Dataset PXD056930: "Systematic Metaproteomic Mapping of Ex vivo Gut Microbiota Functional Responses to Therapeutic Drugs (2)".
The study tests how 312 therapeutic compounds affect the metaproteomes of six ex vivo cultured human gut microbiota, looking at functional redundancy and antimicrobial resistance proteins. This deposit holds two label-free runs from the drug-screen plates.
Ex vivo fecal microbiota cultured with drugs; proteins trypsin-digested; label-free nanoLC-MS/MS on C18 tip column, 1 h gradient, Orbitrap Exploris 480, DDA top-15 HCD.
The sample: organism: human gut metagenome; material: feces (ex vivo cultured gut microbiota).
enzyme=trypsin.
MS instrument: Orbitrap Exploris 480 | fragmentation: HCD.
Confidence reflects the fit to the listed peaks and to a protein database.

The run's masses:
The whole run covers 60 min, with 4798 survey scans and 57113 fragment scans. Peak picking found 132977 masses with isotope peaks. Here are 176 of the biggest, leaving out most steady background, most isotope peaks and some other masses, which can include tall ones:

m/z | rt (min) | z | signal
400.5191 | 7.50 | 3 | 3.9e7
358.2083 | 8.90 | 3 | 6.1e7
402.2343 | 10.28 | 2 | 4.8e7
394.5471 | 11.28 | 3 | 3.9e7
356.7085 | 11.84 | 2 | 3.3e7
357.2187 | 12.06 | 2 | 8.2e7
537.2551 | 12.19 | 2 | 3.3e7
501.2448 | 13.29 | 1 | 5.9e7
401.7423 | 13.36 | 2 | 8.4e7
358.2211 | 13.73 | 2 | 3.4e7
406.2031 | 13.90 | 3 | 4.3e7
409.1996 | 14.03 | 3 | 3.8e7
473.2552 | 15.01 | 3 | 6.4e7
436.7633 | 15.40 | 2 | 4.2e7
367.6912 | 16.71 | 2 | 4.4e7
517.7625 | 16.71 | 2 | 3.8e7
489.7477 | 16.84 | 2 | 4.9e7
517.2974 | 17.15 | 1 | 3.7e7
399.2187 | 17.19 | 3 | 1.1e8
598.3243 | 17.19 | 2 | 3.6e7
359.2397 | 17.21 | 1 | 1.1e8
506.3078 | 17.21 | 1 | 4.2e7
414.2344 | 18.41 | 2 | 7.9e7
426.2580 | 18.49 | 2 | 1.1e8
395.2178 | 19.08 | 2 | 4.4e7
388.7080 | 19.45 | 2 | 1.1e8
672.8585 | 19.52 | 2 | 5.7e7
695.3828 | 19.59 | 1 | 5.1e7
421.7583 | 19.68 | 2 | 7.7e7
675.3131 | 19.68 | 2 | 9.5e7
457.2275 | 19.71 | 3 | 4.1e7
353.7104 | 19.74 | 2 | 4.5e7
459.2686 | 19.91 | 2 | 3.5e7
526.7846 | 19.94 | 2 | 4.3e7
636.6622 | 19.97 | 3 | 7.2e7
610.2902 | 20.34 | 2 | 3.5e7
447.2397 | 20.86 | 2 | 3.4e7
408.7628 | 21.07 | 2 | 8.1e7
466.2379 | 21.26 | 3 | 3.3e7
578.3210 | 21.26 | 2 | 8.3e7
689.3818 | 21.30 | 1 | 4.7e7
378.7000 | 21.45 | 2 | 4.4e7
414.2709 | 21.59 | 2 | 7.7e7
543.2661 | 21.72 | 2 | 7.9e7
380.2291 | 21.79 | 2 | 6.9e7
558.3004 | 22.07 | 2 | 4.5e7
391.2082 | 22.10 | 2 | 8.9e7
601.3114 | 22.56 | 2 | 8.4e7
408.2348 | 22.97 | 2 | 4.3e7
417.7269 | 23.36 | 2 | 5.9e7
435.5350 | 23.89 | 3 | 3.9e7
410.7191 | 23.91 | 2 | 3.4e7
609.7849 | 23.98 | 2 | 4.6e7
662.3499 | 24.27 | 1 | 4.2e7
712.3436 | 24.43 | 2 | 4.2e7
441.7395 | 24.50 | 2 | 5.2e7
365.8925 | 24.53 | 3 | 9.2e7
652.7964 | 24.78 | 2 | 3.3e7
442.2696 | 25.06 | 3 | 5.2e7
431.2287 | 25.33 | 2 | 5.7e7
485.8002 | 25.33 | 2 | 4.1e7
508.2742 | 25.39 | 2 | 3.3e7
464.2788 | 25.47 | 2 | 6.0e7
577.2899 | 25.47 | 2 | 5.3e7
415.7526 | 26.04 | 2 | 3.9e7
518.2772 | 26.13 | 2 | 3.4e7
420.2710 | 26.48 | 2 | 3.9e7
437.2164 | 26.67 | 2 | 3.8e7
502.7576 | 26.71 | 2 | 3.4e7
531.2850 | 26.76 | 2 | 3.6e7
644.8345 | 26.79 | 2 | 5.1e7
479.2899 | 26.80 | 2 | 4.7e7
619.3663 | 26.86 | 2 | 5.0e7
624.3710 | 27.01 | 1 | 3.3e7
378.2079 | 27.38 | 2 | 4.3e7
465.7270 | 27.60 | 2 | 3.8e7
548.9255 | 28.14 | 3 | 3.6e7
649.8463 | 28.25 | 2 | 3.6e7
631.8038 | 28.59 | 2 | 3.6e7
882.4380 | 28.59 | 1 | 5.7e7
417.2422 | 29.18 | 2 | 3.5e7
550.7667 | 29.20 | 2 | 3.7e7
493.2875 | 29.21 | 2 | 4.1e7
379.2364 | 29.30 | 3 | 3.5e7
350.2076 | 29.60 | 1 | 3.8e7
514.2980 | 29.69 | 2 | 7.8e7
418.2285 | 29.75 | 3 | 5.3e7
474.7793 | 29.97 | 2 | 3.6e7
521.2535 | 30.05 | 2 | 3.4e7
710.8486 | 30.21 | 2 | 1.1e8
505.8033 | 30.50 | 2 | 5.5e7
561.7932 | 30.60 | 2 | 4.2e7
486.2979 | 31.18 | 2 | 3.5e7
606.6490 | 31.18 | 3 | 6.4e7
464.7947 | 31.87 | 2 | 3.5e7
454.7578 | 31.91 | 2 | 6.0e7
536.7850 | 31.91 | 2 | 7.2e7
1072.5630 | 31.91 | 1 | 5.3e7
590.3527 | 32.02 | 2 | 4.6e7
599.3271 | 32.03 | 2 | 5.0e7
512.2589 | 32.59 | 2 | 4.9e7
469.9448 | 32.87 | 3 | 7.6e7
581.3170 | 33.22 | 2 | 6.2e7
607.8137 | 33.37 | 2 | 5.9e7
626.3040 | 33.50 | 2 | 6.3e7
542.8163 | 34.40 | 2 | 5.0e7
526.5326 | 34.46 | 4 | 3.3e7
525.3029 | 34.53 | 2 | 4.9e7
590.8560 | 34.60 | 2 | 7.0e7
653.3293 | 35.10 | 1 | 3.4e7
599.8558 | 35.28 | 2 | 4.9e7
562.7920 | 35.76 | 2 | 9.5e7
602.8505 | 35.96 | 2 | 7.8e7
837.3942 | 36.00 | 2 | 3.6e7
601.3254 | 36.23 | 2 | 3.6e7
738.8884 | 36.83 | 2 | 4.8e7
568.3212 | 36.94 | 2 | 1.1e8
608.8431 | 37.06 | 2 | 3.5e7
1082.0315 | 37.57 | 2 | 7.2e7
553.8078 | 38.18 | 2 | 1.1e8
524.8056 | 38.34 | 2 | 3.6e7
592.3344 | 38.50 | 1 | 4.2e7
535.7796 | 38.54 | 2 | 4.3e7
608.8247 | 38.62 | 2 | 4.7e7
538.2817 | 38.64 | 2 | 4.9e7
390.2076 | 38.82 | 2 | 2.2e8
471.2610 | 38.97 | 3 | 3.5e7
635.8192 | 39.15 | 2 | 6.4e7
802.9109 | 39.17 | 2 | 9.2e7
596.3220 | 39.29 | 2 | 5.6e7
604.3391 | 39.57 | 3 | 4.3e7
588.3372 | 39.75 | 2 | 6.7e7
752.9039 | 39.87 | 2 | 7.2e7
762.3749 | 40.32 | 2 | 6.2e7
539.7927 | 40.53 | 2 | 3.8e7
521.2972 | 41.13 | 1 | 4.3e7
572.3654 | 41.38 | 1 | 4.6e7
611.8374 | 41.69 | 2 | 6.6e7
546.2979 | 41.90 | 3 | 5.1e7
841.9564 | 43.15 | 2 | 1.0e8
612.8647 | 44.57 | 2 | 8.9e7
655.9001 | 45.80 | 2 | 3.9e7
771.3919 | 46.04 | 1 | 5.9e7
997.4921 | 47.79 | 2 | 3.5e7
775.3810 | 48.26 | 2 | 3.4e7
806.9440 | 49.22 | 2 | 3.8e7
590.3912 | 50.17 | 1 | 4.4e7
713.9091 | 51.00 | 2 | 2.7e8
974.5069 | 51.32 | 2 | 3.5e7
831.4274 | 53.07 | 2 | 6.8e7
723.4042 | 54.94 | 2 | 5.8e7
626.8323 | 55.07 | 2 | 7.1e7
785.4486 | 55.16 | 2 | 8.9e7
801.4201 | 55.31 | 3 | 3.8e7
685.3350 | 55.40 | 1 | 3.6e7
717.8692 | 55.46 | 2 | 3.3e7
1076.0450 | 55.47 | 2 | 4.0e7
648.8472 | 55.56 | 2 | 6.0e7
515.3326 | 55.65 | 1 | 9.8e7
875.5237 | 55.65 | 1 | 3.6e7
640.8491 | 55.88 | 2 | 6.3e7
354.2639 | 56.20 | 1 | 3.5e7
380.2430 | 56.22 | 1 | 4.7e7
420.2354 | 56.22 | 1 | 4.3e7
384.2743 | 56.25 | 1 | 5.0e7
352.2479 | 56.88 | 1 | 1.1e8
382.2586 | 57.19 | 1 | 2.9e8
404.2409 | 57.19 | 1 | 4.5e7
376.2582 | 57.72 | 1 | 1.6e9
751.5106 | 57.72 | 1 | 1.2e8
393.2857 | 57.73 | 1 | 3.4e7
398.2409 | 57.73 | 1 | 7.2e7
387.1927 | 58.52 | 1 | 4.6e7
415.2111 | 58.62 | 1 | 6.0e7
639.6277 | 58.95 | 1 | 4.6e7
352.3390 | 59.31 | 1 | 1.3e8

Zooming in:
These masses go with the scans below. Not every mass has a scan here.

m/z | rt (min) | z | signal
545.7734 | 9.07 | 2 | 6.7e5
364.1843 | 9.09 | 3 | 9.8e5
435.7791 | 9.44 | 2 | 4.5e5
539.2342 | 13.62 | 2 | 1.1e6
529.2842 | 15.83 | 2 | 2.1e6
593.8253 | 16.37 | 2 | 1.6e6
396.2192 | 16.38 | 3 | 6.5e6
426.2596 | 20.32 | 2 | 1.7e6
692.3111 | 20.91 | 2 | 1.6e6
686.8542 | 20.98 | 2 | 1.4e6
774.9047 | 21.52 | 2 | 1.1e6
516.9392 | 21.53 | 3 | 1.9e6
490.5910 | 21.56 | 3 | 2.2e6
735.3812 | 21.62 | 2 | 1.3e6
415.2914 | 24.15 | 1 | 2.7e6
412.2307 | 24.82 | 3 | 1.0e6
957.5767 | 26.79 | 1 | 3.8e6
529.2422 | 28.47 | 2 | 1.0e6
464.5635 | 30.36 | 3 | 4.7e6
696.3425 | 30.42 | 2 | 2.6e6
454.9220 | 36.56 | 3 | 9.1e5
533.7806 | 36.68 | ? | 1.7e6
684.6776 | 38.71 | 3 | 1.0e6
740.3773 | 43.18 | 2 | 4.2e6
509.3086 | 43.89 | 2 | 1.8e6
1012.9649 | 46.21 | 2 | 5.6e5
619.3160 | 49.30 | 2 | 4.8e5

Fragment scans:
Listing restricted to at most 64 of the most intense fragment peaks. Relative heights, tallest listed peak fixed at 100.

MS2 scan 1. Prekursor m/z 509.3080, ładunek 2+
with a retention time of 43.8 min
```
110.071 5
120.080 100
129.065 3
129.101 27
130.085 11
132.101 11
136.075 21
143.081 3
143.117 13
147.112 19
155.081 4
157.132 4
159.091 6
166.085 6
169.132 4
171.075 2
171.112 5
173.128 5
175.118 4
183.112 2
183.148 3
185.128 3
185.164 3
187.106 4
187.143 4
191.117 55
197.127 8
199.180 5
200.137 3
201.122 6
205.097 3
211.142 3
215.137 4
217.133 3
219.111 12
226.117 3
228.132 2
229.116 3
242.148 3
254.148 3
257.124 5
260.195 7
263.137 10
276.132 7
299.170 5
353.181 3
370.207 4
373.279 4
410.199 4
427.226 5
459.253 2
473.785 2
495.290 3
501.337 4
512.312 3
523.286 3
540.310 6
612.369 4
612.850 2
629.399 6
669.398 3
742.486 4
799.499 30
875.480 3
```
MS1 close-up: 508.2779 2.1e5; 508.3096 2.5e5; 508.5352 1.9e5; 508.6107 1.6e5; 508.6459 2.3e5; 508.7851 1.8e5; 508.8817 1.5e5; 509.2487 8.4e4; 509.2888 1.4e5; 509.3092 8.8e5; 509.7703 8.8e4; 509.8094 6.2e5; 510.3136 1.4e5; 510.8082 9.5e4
Peptide matches:
1. AFGLQQLIK | confident, 99%
Fragment ions:
120.080,imm(F)
191.117,a2+
799.499,y7+
129.101,y1-H2O+
147.112,y1+
143.117,internal GL-CO
219.111,b2+
130.085,y1-NH3+
260.195,y2+
276.132,b3+
629.399,y5+
427.226,internal GLQQ
171.112,internal GL
299.170,internal GLQ
257.124,internal QQ
501.337,y4+
370.207,internal LQQ
373.279,y3+
742.486,y6+
612.369,y5-NH3+
205.097,internal FG
242.148,internal LQ
473.785,y8++

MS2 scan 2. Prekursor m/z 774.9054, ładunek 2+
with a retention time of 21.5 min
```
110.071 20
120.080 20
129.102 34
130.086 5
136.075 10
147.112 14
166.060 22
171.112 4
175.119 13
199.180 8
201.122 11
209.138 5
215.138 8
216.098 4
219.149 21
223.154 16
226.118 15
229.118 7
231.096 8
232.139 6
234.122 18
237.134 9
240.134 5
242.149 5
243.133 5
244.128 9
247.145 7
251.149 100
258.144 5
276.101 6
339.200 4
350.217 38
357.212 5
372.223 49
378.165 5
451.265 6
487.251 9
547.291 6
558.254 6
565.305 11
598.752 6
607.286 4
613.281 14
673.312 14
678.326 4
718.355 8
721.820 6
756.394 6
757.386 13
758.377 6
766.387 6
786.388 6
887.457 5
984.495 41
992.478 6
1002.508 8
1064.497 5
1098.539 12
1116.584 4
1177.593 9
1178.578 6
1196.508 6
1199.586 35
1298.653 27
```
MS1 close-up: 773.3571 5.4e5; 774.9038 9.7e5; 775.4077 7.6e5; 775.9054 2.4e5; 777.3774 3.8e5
Peptide matches:
1. LHVTNPTLGEDPQK | confident, 99%
Fragment ions:
251.149,b2+
372.223,y3+
984.495,y9+
350.217,b3+
1199.586,y11+
129.102,y1-H2O+
1298.653,y12+
110.071,imm(H)
223.154,a2+
226.118,internal PQ
147.112,y1+
613.281,internal PTLGED
673.312,y6+
1098.539,y10+
201.122,internal VT
565.305,b5+
237.134,internal HV
487.251,y4+
718.355,y13++
215.138,internal TL
766.387,p-NH3++
451.265,b4+
547.291,b5-H2O+
130.086,y1-NH3+
258.144,y2-NH3+
209.138,internal HV-CO
171.112,internal LG
216.098,internal TN

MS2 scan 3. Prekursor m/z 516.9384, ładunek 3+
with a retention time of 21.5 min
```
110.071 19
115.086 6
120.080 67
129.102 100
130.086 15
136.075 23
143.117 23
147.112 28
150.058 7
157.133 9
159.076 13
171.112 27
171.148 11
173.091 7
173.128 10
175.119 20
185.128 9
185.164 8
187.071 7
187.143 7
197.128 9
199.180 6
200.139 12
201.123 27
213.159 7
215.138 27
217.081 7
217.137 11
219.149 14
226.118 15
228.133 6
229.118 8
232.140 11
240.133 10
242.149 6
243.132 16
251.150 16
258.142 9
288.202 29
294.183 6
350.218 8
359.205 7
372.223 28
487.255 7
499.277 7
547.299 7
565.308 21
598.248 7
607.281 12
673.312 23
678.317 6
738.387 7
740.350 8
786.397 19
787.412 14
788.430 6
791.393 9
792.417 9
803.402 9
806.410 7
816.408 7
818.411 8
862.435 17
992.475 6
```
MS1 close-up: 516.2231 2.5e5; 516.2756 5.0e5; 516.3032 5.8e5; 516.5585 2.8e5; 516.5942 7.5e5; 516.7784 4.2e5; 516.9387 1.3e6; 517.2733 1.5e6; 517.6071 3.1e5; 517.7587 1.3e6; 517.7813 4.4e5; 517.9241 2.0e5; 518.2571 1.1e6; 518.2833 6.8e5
The same neutral mass as scan 2, in a different charge state and at about the same time. The peaks in common include scan 2's b2+, b3+, b5+, y1+, y3+, y4+ and y6+.
Peptide matches:
1. LHVTNPTLGEDPQK | confident, 99%
Fragment ions:
129.102,y1-H2O+
372.223,y3+
147.112,y1+
673.312,y6+
565.308,b5+
110.071,imm(H)
786.397,y7+
251.150,b2+
130.086,y1-NH3+
258.142,y2-NH3+
350.218,b3+
487.255,y4+
547.299,b5-H2O+

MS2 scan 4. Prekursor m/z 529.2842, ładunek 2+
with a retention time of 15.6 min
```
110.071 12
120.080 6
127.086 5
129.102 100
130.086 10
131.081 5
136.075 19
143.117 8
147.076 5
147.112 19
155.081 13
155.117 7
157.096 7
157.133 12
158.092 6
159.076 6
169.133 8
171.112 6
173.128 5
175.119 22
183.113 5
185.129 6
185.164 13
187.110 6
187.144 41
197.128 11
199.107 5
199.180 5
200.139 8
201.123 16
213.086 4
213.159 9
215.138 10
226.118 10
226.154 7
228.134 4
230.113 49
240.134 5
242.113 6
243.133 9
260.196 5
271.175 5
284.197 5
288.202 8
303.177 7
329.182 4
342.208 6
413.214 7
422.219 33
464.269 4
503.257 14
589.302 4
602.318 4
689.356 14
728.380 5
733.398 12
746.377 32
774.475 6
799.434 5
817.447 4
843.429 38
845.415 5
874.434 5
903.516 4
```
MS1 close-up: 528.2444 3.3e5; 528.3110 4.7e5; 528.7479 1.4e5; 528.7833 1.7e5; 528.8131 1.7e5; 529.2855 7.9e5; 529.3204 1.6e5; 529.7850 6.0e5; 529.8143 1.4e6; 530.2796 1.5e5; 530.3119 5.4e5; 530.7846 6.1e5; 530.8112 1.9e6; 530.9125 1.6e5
Peptide matches:
1. TIPGSVAEQR | confident, 99%
Fragment ions:
187.144,a2+
843.429,y8+
422.219,y8++
746.377,y7+
175.119,y1+
503.257,y4+
689.356,y6+
197.128,b2-H2O+
215.138,b2+
303.177,y2+
413.214,y8-H2O++
158.092,y1-NH3+
242.113,internal PGS
284.197,a3+
602.318,y5+

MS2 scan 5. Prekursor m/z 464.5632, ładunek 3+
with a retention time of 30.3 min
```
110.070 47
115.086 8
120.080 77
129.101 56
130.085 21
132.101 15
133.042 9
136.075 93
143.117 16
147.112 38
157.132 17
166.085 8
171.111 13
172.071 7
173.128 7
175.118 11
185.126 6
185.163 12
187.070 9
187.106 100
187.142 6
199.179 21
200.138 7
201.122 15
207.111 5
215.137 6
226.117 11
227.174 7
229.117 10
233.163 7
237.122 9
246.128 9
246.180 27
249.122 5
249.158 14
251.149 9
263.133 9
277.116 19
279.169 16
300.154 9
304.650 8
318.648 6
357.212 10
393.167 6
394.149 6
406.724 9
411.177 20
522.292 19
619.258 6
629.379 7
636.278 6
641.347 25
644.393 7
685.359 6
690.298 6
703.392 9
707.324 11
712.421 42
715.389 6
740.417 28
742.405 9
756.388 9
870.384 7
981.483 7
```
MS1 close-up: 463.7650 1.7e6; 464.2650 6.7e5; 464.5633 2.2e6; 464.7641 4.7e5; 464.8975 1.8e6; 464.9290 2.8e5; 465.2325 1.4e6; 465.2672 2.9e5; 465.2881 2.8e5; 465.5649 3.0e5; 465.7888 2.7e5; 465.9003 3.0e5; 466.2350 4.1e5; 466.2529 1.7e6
Peptide matches:
1. C(cam)LHPQAYFEVK | confident, 99%
Fragment ions:
136.075,imm(Y)
120.080,imm(F)
129.101,y1-H2O+
110.070,imm(H)
147.112,y1+
246.180,y2+
130.085,y1-NH3+
411.177,b3+
522.292,y4+
277.116,internal FE
201.122,internal EV-CO
707.324,b6+
226.117,internal PQ
229.117,internal EV
357.212,y3-H2O+
246.128,a2+
756.388,y6+
133.042,a1+
251.149,internal LH
870.384,b7+
690.298,b6-NH3+
393.167,b3-H2O+
318.648,b5++
619.258,b5-NH3+
685.359,y5+
249.122,internal FE-CO

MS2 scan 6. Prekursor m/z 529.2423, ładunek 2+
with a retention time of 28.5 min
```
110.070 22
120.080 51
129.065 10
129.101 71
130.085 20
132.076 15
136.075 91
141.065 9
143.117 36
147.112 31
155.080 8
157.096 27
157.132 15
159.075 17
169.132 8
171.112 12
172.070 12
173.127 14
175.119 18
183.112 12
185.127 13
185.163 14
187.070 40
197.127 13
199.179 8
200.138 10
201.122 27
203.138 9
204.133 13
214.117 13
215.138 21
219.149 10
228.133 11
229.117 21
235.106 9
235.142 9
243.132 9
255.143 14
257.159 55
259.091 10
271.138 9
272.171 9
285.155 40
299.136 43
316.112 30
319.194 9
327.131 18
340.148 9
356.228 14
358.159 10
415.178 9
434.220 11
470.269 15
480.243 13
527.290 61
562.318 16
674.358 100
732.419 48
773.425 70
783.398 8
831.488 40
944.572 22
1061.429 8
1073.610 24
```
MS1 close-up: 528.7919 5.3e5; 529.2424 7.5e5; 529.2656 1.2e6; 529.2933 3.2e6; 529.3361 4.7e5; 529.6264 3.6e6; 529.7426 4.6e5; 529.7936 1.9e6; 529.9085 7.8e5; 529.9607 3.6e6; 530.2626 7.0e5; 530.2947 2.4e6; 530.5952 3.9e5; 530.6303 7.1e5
Peptide matches:
1. NC(cam)GFVFEGK | tentative, 60%
2. anything else | tentative, 40%
Fragment ions:
129.101,y1-H2O+
120.080,imm(F)
147.112,y1+
130.085,y1-NH3+
204.133,y2+
480.243,y4+
783.398,y7+

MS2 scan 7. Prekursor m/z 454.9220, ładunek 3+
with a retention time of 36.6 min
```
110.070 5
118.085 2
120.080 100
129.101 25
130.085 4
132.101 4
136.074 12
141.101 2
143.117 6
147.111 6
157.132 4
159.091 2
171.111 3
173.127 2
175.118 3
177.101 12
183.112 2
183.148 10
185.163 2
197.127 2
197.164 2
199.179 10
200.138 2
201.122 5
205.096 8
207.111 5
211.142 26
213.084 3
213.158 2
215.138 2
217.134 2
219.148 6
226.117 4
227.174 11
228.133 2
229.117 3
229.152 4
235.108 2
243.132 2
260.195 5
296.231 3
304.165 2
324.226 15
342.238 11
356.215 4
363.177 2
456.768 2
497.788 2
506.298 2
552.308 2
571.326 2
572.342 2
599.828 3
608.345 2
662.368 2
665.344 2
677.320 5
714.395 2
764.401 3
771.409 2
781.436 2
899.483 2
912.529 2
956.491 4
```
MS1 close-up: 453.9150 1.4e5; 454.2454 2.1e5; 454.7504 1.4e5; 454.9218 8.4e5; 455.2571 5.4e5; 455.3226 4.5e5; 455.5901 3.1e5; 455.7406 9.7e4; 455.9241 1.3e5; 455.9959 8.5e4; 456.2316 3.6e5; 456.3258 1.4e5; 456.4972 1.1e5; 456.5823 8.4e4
Peptide matches:
1. FGFVVRPDANKL | leaning, 65%
2. anything else | doubtful, 35%
Fragment ions:
120.080,imm(F)
177.101,a2+
205.096,b2+
260.195,y2+
132.101,y1+
599.828,y11-NH3++
506.298,y9++
571.326,y10-NH3++
456.768,y8++
608.345,y11++
304.165,internal GFV
497.788,y9-NH3++
912.529,y8+

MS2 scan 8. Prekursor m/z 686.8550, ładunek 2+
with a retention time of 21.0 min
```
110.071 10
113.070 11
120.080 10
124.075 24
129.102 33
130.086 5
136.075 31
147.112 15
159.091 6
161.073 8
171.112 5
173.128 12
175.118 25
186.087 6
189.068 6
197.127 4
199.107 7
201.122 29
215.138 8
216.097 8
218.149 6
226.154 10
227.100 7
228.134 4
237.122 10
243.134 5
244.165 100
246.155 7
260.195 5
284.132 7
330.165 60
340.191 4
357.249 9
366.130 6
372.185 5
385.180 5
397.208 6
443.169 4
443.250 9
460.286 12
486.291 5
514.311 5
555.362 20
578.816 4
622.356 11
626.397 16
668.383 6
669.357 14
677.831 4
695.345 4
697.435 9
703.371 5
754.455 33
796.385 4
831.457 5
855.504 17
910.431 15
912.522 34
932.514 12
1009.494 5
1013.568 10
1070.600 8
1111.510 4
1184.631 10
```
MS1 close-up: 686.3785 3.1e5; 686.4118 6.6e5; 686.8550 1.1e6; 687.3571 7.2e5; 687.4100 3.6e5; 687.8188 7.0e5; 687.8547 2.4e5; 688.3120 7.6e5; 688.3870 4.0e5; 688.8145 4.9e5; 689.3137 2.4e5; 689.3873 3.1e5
Peptide matches:
1. GMGGGTGTGAAPVIAR | confident, 99%
Fragment ions:
912.522,y10+
754.455,y8+
175.118,y1+
555.362,y5+
855.504,y9+
626.397,y6+
1184.631,y14+
1013.568,y11+
697.435,y7+
161.073,a2+
216.097,internal GGT
1070.600,y12+
246.155,y2+
189.068,b2+
443.169,b6-H2O+

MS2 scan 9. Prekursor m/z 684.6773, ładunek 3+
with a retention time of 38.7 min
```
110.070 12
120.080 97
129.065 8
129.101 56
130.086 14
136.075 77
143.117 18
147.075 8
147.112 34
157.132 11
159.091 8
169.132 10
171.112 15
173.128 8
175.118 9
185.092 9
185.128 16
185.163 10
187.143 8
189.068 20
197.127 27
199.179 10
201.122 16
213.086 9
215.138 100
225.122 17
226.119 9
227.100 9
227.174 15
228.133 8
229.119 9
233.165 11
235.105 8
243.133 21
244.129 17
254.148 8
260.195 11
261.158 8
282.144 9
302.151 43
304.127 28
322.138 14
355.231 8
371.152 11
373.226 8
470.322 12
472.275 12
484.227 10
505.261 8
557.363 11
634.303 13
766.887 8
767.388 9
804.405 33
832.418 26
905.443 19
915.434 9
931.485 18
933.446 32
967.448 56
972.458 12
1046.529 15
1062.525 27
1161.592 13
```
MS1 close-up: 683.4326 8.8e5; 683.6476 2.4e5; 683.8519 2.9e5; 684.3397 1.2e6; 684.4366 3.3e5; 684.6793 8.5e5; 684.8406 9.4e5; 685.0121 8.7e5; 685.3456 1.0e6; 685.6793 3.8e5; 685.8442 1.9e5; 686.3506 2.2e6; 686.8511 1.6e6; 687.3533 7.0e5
Peptide matches:
1. ELGGYGADKVMVC(cam)DSPLLK | confident, 99%
Fragment ions:
215.138,a2+
136.075,imm(Y)
129.101,y1-H2O+
147.112,y1+
1062.525,y9+
832.418,y7+
243.133,b2+
905.443,y17++
931.485,y8+
225.122,b2-H2O+
130.086,y1-NH3+
1161.592,y10+
260.195,y2+
557.363,y5+
282.144,b3-H2O+
767.388,y14++ isotope
228.133,internal LGG
766.887,y14++
187.143,y3++

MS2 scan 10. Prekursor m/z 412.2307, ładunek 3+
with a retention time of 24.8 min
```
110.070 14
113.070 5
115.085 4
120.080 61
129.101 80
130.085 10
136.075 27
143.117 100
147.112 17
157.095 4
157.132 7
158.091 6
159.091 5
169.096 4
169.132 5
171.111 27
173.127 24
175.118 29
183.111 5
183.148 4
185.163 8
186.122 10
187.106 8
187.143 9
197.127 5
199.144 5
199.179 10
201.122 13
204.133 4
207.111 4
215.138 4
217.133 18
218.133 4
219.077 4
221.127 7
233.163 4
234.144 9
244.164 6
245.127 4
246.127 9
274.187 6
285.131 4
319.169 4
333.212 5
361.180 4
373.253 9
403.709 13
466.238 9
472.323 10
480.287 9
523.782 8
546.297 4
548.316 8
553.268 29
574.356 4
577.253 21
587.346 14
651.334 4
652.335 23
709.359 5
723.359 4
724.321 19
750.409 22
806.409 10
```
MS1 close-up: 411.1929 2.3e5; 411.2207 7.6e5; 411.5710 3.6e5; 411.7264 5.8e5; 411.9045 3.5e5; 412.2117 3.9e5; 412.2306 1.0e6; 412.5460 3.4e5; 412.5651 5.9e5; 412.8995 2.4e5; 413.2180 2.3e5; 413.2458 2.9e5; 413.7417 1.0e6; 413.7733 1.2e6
Peptide matches:
1. GLEGKYDVVVR | confident, 99%
Fragment ions:
143.117,a2+
175.118,y1+
171.111,b2+
136.075,imm(Y)
750.409,y6+
587.346,y5+
472.323,y4+
373.253,y3+
523.782,y9-H2O++
274.187,y2+
158.091,y1-NH3+

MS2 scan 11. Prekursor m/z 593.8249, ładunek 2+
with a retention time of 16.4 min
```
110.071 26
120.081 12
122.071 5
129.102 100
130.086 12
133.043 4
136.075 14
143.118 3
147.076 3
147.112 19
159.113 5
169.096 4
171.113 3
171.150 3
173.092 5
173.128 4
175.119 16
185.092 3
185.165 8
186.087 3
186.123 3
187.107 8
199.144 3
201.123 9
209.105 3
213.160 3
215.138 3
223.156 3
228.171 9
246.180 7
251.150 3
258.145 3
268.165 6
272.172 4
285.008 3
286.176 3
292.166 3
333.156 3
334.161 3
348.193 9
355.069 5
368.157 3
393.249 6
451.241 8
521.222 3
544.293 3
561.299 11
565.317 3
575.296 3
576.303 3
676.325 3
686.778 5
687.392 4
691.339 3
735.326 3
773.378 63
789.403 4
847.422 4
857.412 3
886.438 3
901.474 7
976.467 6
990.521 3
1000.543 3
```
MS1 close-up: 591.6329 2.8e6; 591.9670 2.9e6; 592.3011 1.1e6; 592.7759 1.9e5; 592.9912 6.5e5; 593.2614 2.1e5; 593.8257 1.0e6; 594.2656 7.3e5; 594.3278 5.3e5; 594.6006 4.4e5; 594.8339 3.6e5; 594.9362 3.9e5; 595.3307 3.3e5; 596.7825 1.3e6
Peptide matches:
1. VSVKPDGTLDR | confident, 99%
Fragment ions:
773.378,y7+
175.119,y1+
561.299,y5+
187.107,b2+
451.241,y8++
901.474,y8+
268.165,b3-H2O+
159.113,a2+
169.096,b2-H2O+
544.293,y10++
286.176,b3+
1000.543,y9+
676.325,y6+

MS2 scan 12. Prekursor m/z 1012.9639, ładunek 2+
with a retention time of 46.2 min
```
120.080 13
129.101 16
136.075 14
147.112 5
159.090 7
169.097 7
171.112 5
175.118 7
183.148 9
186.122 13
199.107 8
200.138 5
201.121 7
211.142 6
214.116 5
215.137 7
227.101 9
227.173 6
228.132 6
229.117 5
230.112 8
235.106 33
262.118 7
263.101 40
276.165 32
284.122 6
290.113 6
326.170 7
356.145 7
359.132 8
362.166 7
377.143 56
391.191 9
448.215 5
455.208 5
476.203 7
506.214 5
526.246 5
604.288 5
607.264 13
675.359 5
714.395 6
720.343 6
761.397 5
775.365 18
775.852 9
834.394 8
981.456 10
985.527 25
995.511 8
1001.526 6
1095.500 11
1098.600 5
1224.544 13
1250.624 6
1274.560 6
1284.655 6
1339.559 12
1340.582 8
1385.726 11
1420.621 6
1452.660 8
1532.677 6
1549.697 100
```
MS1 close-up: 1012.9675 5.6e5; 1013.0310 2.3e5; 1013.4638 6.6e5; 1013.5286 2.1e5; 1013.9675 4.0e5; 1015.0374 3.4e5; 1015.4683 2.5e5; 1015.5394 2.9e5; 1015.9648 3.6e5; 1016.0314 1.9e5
Peptide matches:
1. DFNVPLDENFNITDDTR | confident, 99%
Fragment ions:
1549.697,y13+
377.143,b3+
263.101,b2+
235.106,a2+
276.165,y2+
775.365,y13++
607.264,y5+
186.122,internal NV-CO
120.080,imm(F)
1224.544,y10+
1339.559,y11+
1095.500,y9+
981.456,y8+
183.148,internal PL-CO
391.191,y3+
834.394,y7+
1452.660,y12+
359.132,b3-H2O+
175.118,y1+
476.203,b4+
326.170,internal PLD
262.118,internal FN
201.121,internal LD-CO
215.137,internal IT
228.132,internal NI
1532.677,y13-NH3+
720.343,y6+
211.142,internal PL
455.208,internal PLDE
200.138,internal NI-CO
214.116,internal NV
448.215,a4+
506.214,y4+
229.117,internal LD

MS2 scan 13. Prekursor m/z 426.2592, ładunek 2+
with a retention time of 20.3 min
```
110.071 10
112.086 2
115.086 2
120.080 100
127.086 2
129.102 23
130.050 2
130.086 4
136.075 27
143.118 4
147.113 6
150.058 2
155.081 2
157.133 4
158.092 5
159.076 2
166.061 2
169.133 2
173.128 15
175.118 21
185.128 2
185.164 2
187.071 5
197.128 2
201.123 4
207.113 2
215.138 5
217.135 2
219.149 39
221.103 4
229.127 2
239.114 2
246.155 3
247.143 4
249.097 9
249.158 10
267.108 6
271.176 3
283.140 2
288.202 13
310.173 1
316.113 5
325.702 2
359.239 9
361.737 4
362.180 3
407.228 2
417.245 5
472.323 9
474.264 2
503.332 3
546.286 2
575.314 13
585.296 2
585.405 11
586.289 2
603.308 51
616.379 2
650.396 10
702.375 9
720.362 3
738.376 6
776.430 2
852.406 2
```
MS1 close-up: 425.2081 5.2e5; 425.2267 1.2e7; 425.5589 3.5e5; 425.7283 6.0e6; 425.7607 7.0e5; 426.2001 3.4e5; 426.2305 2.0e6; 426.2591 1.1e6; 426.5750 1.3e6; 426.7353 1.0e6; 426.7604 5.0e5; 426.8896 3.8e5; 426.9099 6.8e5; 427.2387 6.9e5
Peptide matches:
1. EHILLAR | fairly confident, 90%
Fragment ions:
175.118,y1+
585.405,y5+
110.071,imm(H)
359.239,y3+
472.323,y4+
249.097,b2-H2O+
267.108,b2+
158.092,y1-NH3+
247.143,b4++
361.737,y6++
362.180,b3-H2O+
246.155,y2+
229.127,y2-NH3+
239.114,a2+
112.086,imm(R-NH3)

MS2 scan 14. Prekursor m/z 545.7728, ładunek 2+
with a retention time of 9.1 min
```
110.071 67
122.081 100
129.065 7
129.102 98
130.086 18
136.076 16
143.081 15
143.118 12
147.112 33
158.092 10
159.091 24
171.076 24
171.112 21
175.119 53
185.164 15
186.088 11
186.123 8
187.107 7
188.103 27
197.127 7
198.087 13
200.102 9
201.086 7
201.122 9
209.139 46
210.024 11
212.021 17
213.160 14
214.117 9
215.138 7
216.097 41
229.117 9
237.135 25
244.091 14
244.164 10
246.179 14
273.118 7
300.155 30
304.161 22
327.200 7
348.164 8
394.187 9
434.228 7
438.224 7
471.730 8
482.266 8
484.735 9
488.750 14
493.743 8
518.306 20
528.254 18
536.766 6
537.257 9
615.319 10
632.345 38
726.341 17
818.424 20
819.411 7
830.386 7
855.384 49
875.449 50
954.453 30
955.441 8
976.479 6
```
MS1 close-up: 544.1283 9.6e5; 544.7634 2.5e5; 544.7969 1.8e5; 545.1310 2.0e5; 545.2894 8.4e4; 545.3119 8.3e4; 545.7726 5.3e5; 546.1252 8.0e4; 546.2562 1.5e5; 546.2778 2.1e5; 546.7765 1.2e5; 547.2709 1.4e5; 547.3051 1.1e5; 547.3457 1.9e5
Peptide matches:
1. NTGWNGTGKR | confident, 99%
Fragment ions:
175.119,y1+
875.449,y8+
216.097,b2+
632.345,y6+
188.103,a2+
159.091,imm(W)
518.306,y5+
818.424,y7+
488.750,y9++
198.087,b2-H2O+
158.092,y1-NH3+
615.319,y6-NH3+
537.257,p-NH3++
438.224,y8++
273.118,b3+
536.766,p-H2O++

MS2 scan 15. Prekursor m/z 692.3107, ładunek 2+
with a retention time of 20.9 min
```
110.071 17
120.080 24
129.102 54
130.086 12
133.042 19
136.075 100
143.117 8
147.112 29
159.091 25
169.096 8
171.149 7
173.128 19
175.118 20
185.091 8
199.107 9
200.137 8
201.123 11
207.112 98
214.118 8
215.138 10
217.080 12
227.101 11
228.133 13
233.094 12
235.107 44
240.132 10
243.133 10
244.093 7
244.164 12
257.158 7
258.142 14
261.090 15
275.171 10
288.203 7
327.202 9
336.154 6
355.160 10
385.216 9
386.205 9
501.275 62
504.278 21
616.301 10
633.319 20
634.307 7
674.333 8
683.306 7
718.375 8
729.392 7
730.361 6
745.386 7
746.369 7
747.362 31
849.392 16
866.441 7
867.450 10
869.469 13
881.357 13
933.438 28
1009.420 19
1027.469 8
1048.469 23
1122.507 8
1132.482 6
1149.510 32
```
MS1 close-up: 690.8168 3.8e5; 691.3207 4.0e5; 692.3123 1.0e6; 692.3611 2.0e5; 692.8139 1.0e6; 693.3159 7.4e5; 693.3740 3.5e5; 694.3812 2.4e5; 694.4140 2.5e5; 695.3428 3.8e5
Peptide matches:
1. AYTDWNETQQK | confident, 99%
Fragment ions:
136.075,imm(Y)
207.112,a2+
129.102,y1-H2O+
235.107,b2+
1149.510,y9+
747.362,y6+
147.112,y1+
933.438,y7+
159.091,imm(W)
1048.469,y8+
504.278,y4+
633.319,y5+
258.142,y2-NH3+
217.080,internal TD
130.086,y1-NH3+
275.171,y2+
386.205,y3-NH3+
385.216,y3-H2O+
257.158,y2-H2O+
244.093,internal NE
683.306,p-H2O++
336.154,b3+
1132.482,y9-NH3+

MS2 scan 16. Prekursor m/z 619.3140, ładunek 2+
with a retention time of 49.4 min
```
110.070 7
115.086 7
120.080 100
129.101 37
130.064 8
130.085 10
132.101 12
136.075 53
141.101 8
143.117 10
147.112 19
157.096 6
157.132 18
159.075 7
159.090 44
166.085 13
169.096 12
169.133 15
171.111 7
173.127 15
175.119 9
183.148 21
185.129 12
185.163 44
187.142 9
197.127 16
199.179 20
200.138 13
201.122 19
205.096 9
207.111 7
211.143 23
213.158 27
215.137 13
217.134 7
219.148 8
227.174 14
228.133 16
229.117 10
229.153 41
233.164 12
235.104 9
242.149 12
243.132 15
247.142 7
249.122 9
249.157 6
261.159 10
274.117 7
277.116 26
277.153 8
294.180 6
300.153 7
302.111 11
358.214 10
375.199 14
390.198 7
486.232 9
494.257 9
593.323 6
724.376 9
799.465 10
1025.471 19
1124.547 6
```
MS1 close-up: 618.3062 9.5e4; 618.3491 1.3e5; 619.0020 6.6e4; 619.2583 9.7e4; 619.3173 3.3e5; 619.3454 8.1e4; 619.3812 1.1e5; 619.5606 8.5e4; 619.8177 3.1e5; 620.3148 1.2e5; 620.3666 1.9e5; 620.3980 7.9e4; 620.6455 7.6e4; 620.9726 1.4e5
Peptide matches:
1. IVDWMVAEFK | confident, 99%
Fragment ions:
120.080,imm(F)
159.090,imm(W)
185.163,a2+
129.101,y1-H2O+
213.158,b2+
147.112,y1+
1025.471,y8+
130.085,y1-NH3+
494.257,y4+
724.376,y6+
277.153,y2-NH3+
300.153,internal VAE
294.180,y2+
1124.547,y9+
593.323,y5+

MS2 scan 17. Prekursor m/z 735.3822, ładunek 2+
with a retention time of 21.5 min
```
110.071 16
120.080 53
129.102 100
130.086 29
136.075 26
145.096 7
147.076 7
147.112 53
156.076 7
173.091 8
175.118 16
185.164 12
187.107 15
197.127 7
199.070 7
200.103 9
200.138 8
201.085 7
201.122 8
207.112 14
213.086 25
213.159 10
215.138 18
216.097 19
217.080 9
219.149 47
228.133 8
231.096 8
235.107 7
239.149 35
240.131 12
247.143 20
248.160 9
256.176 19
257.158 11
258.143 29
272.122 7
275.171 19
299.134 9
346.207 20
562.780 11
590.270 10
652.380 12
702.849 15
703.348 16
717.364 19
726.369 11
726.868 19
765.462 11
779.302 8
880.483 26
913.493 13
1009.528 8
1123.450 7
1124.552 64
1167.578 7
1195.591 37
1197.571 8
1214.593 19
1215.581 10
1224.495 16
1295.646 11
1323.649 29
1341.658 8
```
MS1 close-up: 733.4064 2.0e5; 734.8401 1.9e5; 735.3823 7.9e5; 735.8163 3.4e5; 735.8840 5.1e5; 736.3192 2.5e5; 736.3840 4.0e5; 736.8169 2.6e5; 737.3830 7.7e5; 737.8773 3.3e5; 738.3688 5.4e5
Peptide matches:
1. VRPLGEIDEDAQK | confident, 99%
Fragment ions:
129.102,y1-H2O+
1124.552,b10+
147.112,y1+
1195.591,b11+
239.149,b2-NH3+
130.086,y1-NH3+
1323.649,b12+
258.143,y2-NH3+
880.483,b8+
346.207,y3+
256.176,b2+
1214.593,y11+
726.868,p-NH3++
275.171,y2+
652.380,b6+
765.462,b7+
257.158,y2-H2O+
1295.646,a12+
726.369,p-H2O++
562.780,b10++
590.270,y5+
200.103,internal AQ
1009.528,b9+
1197.571,y11-NH3+

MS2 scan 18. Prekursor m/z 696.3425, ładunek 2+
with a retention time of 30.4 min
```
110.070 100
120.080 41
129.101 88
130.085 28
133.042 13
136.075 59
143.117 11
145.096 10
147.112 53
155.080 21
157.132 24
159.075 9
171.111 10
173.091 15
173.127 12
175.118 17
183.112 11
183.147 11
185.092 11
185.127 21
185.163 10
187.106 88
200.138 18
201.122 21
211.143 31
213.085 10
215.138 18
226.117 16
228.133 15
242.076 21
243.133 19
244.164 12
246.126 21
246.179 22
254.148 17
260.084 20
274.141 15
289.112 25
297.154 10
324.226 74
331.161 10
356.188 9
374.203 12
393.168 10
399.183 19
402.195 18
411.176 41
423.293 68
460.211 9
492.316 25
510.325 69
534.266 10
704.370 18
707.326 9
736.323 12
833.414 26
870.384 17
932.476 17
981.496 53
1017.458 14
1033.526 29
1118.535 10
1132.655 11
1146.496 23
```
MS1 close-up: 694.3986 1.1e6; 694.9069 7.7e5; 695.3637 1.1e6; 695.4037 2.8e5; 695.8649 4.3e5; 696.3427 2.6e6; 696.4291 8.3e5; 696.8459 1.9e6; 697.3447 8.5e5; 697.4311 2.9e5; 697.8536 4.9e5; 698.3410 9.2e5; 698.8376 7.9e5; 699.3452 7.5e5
Same neutral mass as scan 5, in a different charge state and at about the same time. Recurring here: that scan's b3+, b6+, b7+, y1+ and y2+.
Peptide matches:
1. C(cam)LHPQAYFEVK | confident, 99%
Fragment ions:
110.070,imm(H)
129.101,y1-H2O+
136.075,imm(Y)
147.112,y1+
981.496,y8+
411.176,b3+
120.080,imm(F)
130.085,y1-NH3+
1146.496,b9+
246.179,y2+
246.126,a2+
870.384,b7+
1017.458,b8+
133.042,a1+
736.323,internal PQAYFE
297.154,internal PQA
393.168,b3-H2O+
707.326,b6+

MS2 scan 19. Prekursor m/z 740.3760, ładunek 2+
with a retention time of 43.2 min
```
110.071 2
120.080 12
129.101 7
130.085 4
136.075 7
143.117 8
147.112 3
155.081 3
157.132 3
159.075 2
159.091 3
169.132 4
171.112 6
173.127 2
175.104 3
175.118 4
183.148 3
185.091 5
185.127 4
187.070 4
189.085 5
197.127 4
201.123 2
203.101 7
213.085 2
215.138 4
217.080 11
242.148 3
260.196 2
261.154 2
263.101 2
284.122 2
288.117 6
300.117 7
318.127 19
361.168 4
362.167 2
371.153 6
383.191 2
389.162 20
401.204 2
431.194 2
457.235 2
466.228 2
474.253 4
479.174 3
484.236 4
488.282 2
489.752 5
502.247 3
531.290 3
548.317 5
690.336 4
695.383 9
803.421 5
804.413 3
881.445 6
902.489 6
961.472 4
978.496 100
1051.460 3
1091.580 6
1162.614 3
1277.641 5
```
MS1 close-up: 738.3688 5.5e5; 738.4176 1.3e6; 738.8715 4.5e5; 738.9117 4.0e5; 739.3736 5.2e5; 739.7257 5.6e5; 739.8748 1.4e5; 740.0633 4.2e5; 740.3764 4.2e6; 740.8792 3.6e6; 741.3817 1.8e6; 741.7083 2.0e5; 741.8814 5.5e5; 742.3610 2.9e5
Peptide matches:
1. TTDALPGEFPYLR | confident, 99%
Fragment ions:
978.496,y8+
389.162,b4+
318.127,b3+
120.080,imm(F)
217.080,internal TD
695.383,y5+
203.101,b2+
300.117,b3-H2O+
136.075,imm(Y)
881.445,y7+
371.153,b4-H2O+
1091.580,y9+
288.117,internal TDA
489.752,y8++
548.317,y4+
1277.641,y11+
189.085,internal TD-CO
185.091,b2-H2O+
361.168,a4+
175.118,y1+
474.253,a5+
961.472,y8-NH3+
484.236,b5-H2O+
187.070,internal DA
185.127,internal AL
157.132,internal AL-CO
1162.614,y10+
502.247,b5+
155.081,internal PG
531.290,y4-NH3+
175.104,a2+
284.122,internal PGE
159.075,internal DA-CO

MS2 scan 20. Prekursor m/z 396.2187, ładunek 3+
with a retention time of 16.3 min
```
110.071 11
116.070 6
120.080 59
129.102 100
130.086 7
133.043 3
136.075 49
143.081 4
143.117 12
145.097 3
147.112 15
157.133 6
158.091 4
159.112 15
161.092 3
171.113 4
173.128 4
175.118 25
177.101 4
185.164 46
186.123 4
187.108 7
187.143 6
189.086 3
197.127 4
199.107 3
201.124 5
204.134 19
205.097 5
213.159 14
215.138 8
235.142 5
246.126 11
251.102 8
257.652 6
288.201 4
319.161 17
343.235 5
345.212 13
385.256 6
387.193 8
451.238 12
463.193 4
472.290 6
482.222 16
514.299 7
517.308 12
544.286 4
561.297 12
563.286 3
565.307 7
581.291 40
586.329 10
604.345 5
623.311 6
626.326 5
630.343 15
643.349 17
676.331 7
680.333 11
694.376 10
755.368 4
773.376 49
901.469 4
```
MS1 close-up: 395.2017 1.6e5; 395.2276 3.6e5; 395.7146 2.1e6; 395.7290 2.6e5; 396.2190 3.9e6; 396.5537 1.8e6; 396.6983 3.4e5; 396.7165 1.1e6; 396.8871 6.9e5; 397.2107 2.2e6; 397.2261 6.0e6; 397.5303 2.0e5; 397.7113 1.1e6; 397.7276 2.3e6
The same neutral mass as scan 11, in a different charge state and at about the same time. The peaks in common include scan 11's b2+, y1+, y5+, y6+, y7+, y8+, y8++ and y10++.
Peptide matches:
1. VSVKPDGTLDR | confident, 99%
Fragment ions:
773.376,y7+
175.118,y1+
159.112,a2+
561.297,y5+
451.238,y8++
387.193,y7++
187.108,b2+
676.331,y6+
158.091,y1-NH3+
544.286,y10++
901.469,y8+
755.368,y7-H2O+

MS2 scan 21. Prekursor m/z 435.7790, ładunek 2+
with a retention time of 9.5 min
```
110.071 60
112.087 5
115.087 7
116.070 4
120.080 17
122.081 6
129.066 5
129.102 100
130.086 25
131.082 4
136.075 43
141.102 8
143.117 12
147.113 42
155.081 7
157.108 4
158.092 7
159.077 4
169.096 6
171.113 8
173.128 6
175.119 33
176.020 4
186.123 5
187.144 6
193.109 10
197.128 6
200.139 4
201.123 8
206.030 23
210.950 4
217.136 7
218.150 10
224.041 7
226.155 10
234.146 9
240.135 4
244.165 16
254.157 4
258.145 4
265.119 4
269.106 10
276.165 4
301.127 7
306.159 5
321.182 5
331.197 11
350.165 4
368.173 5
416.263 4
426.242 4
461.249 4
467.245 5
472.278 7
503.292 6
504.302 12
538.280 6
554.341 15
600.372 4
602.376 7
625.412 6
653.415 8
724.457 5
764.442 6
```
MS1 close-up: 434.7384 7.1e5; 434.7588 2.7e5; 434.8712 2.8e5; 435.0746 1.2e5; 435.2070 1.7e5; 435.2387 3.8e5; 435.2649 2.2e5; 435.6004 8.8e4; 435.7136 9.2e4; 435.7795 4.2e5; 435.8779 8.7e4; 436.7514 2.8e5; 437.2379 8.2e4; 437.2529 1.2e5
Peptide matches: no peptide assigned

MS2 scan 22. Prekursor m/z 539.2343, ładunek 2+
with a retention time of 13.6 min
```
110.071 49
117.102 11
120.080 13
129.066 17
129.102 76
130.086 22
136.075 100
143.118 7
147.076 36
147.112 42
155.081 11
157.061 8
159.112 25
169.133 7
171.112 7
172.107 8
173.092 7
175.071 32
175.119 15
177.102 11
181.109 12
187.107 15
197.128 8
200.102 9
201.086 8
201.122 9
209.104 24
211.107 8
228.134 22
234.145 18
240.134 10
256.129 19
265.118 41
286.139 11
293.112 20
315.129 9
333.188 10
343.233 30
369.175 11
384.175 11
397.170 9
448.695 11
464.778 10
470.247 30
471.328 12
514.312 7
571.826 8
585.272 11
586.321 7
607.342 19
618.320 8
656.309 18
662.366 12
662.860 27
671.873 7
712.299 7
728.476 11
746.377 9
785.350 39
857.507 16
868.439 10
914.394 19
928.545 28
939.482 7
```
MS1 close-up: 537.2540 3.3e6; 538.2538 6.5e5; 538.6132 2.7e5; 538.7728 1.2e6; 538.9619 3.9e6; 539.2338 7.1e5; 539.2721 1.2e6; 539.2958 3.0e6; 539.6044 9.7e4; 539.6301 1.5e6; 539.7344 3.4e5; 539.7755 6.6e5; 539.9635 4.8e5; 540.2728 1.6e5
Peptide matches:
1. YEEADHASR | confident, 99%
Fragment ions:
136.075,imm(Y)
110.071,imm(H)
265.118,a2+
785.350,y7+
470.247,y4+
293.112,b2+
914.394,y8+
656.309,y6+
175.119,y1+
585.272,y5+
384.175,y7-H2O++
448.695,y8-H2O++
333.188,y3+

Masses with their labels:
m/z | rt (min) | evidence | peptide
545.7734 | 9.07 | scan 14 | NTGWNGTGKR
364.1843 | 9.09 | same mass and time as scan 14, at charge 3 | NTGWNGTGKR
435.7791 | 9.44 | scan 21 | unknown
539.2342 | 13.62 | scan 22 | YEEADHASR
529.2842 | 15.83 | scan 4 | TIPGSVAEQR
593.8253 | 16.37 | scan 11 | VSVKPDGTLDR
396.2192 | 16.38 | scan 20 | VSVKPDGTLDR
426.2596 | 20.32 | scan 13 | EHILLAR
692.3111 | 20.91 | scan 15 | AYTDWNETQQK
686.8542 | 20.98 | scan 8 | GMGGGTGTGAAPVIAR
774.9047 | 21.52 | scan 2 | LHVTNPTLGEDPQK
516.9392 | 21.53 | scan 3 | LHVTNPTLGEDPQK
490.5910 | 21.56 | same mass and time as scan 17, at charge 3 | VRPLGEIDEDAQK
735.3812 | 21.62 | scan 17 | VRPLGEIDEDAQK
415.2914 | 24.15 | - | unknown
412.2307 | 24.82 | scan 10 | GLEGKYDVVVR
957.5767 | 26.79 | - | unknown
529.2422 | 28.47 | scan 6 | NC(cam)GFVFEGK (uncertain)
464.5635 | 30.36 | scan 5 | C(cam)LHPQAYFEVK
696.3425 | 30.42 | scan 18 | C(cam)LHPQAYFEVK
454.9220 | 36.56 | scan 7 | FGFVVRPDANKL (uncertain)
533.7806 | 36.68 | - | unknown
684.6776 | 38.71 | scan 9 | ELGGYGADKVMVC(cam)DSPLLK
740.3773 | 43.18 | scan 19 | TTDALPGEFPYLR
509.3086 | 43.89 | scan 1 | AFGLQQLIK
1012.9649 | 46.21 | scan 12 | DFNVPLDENFNITDDTR
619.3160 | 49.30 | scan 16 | IVDWMVAEFK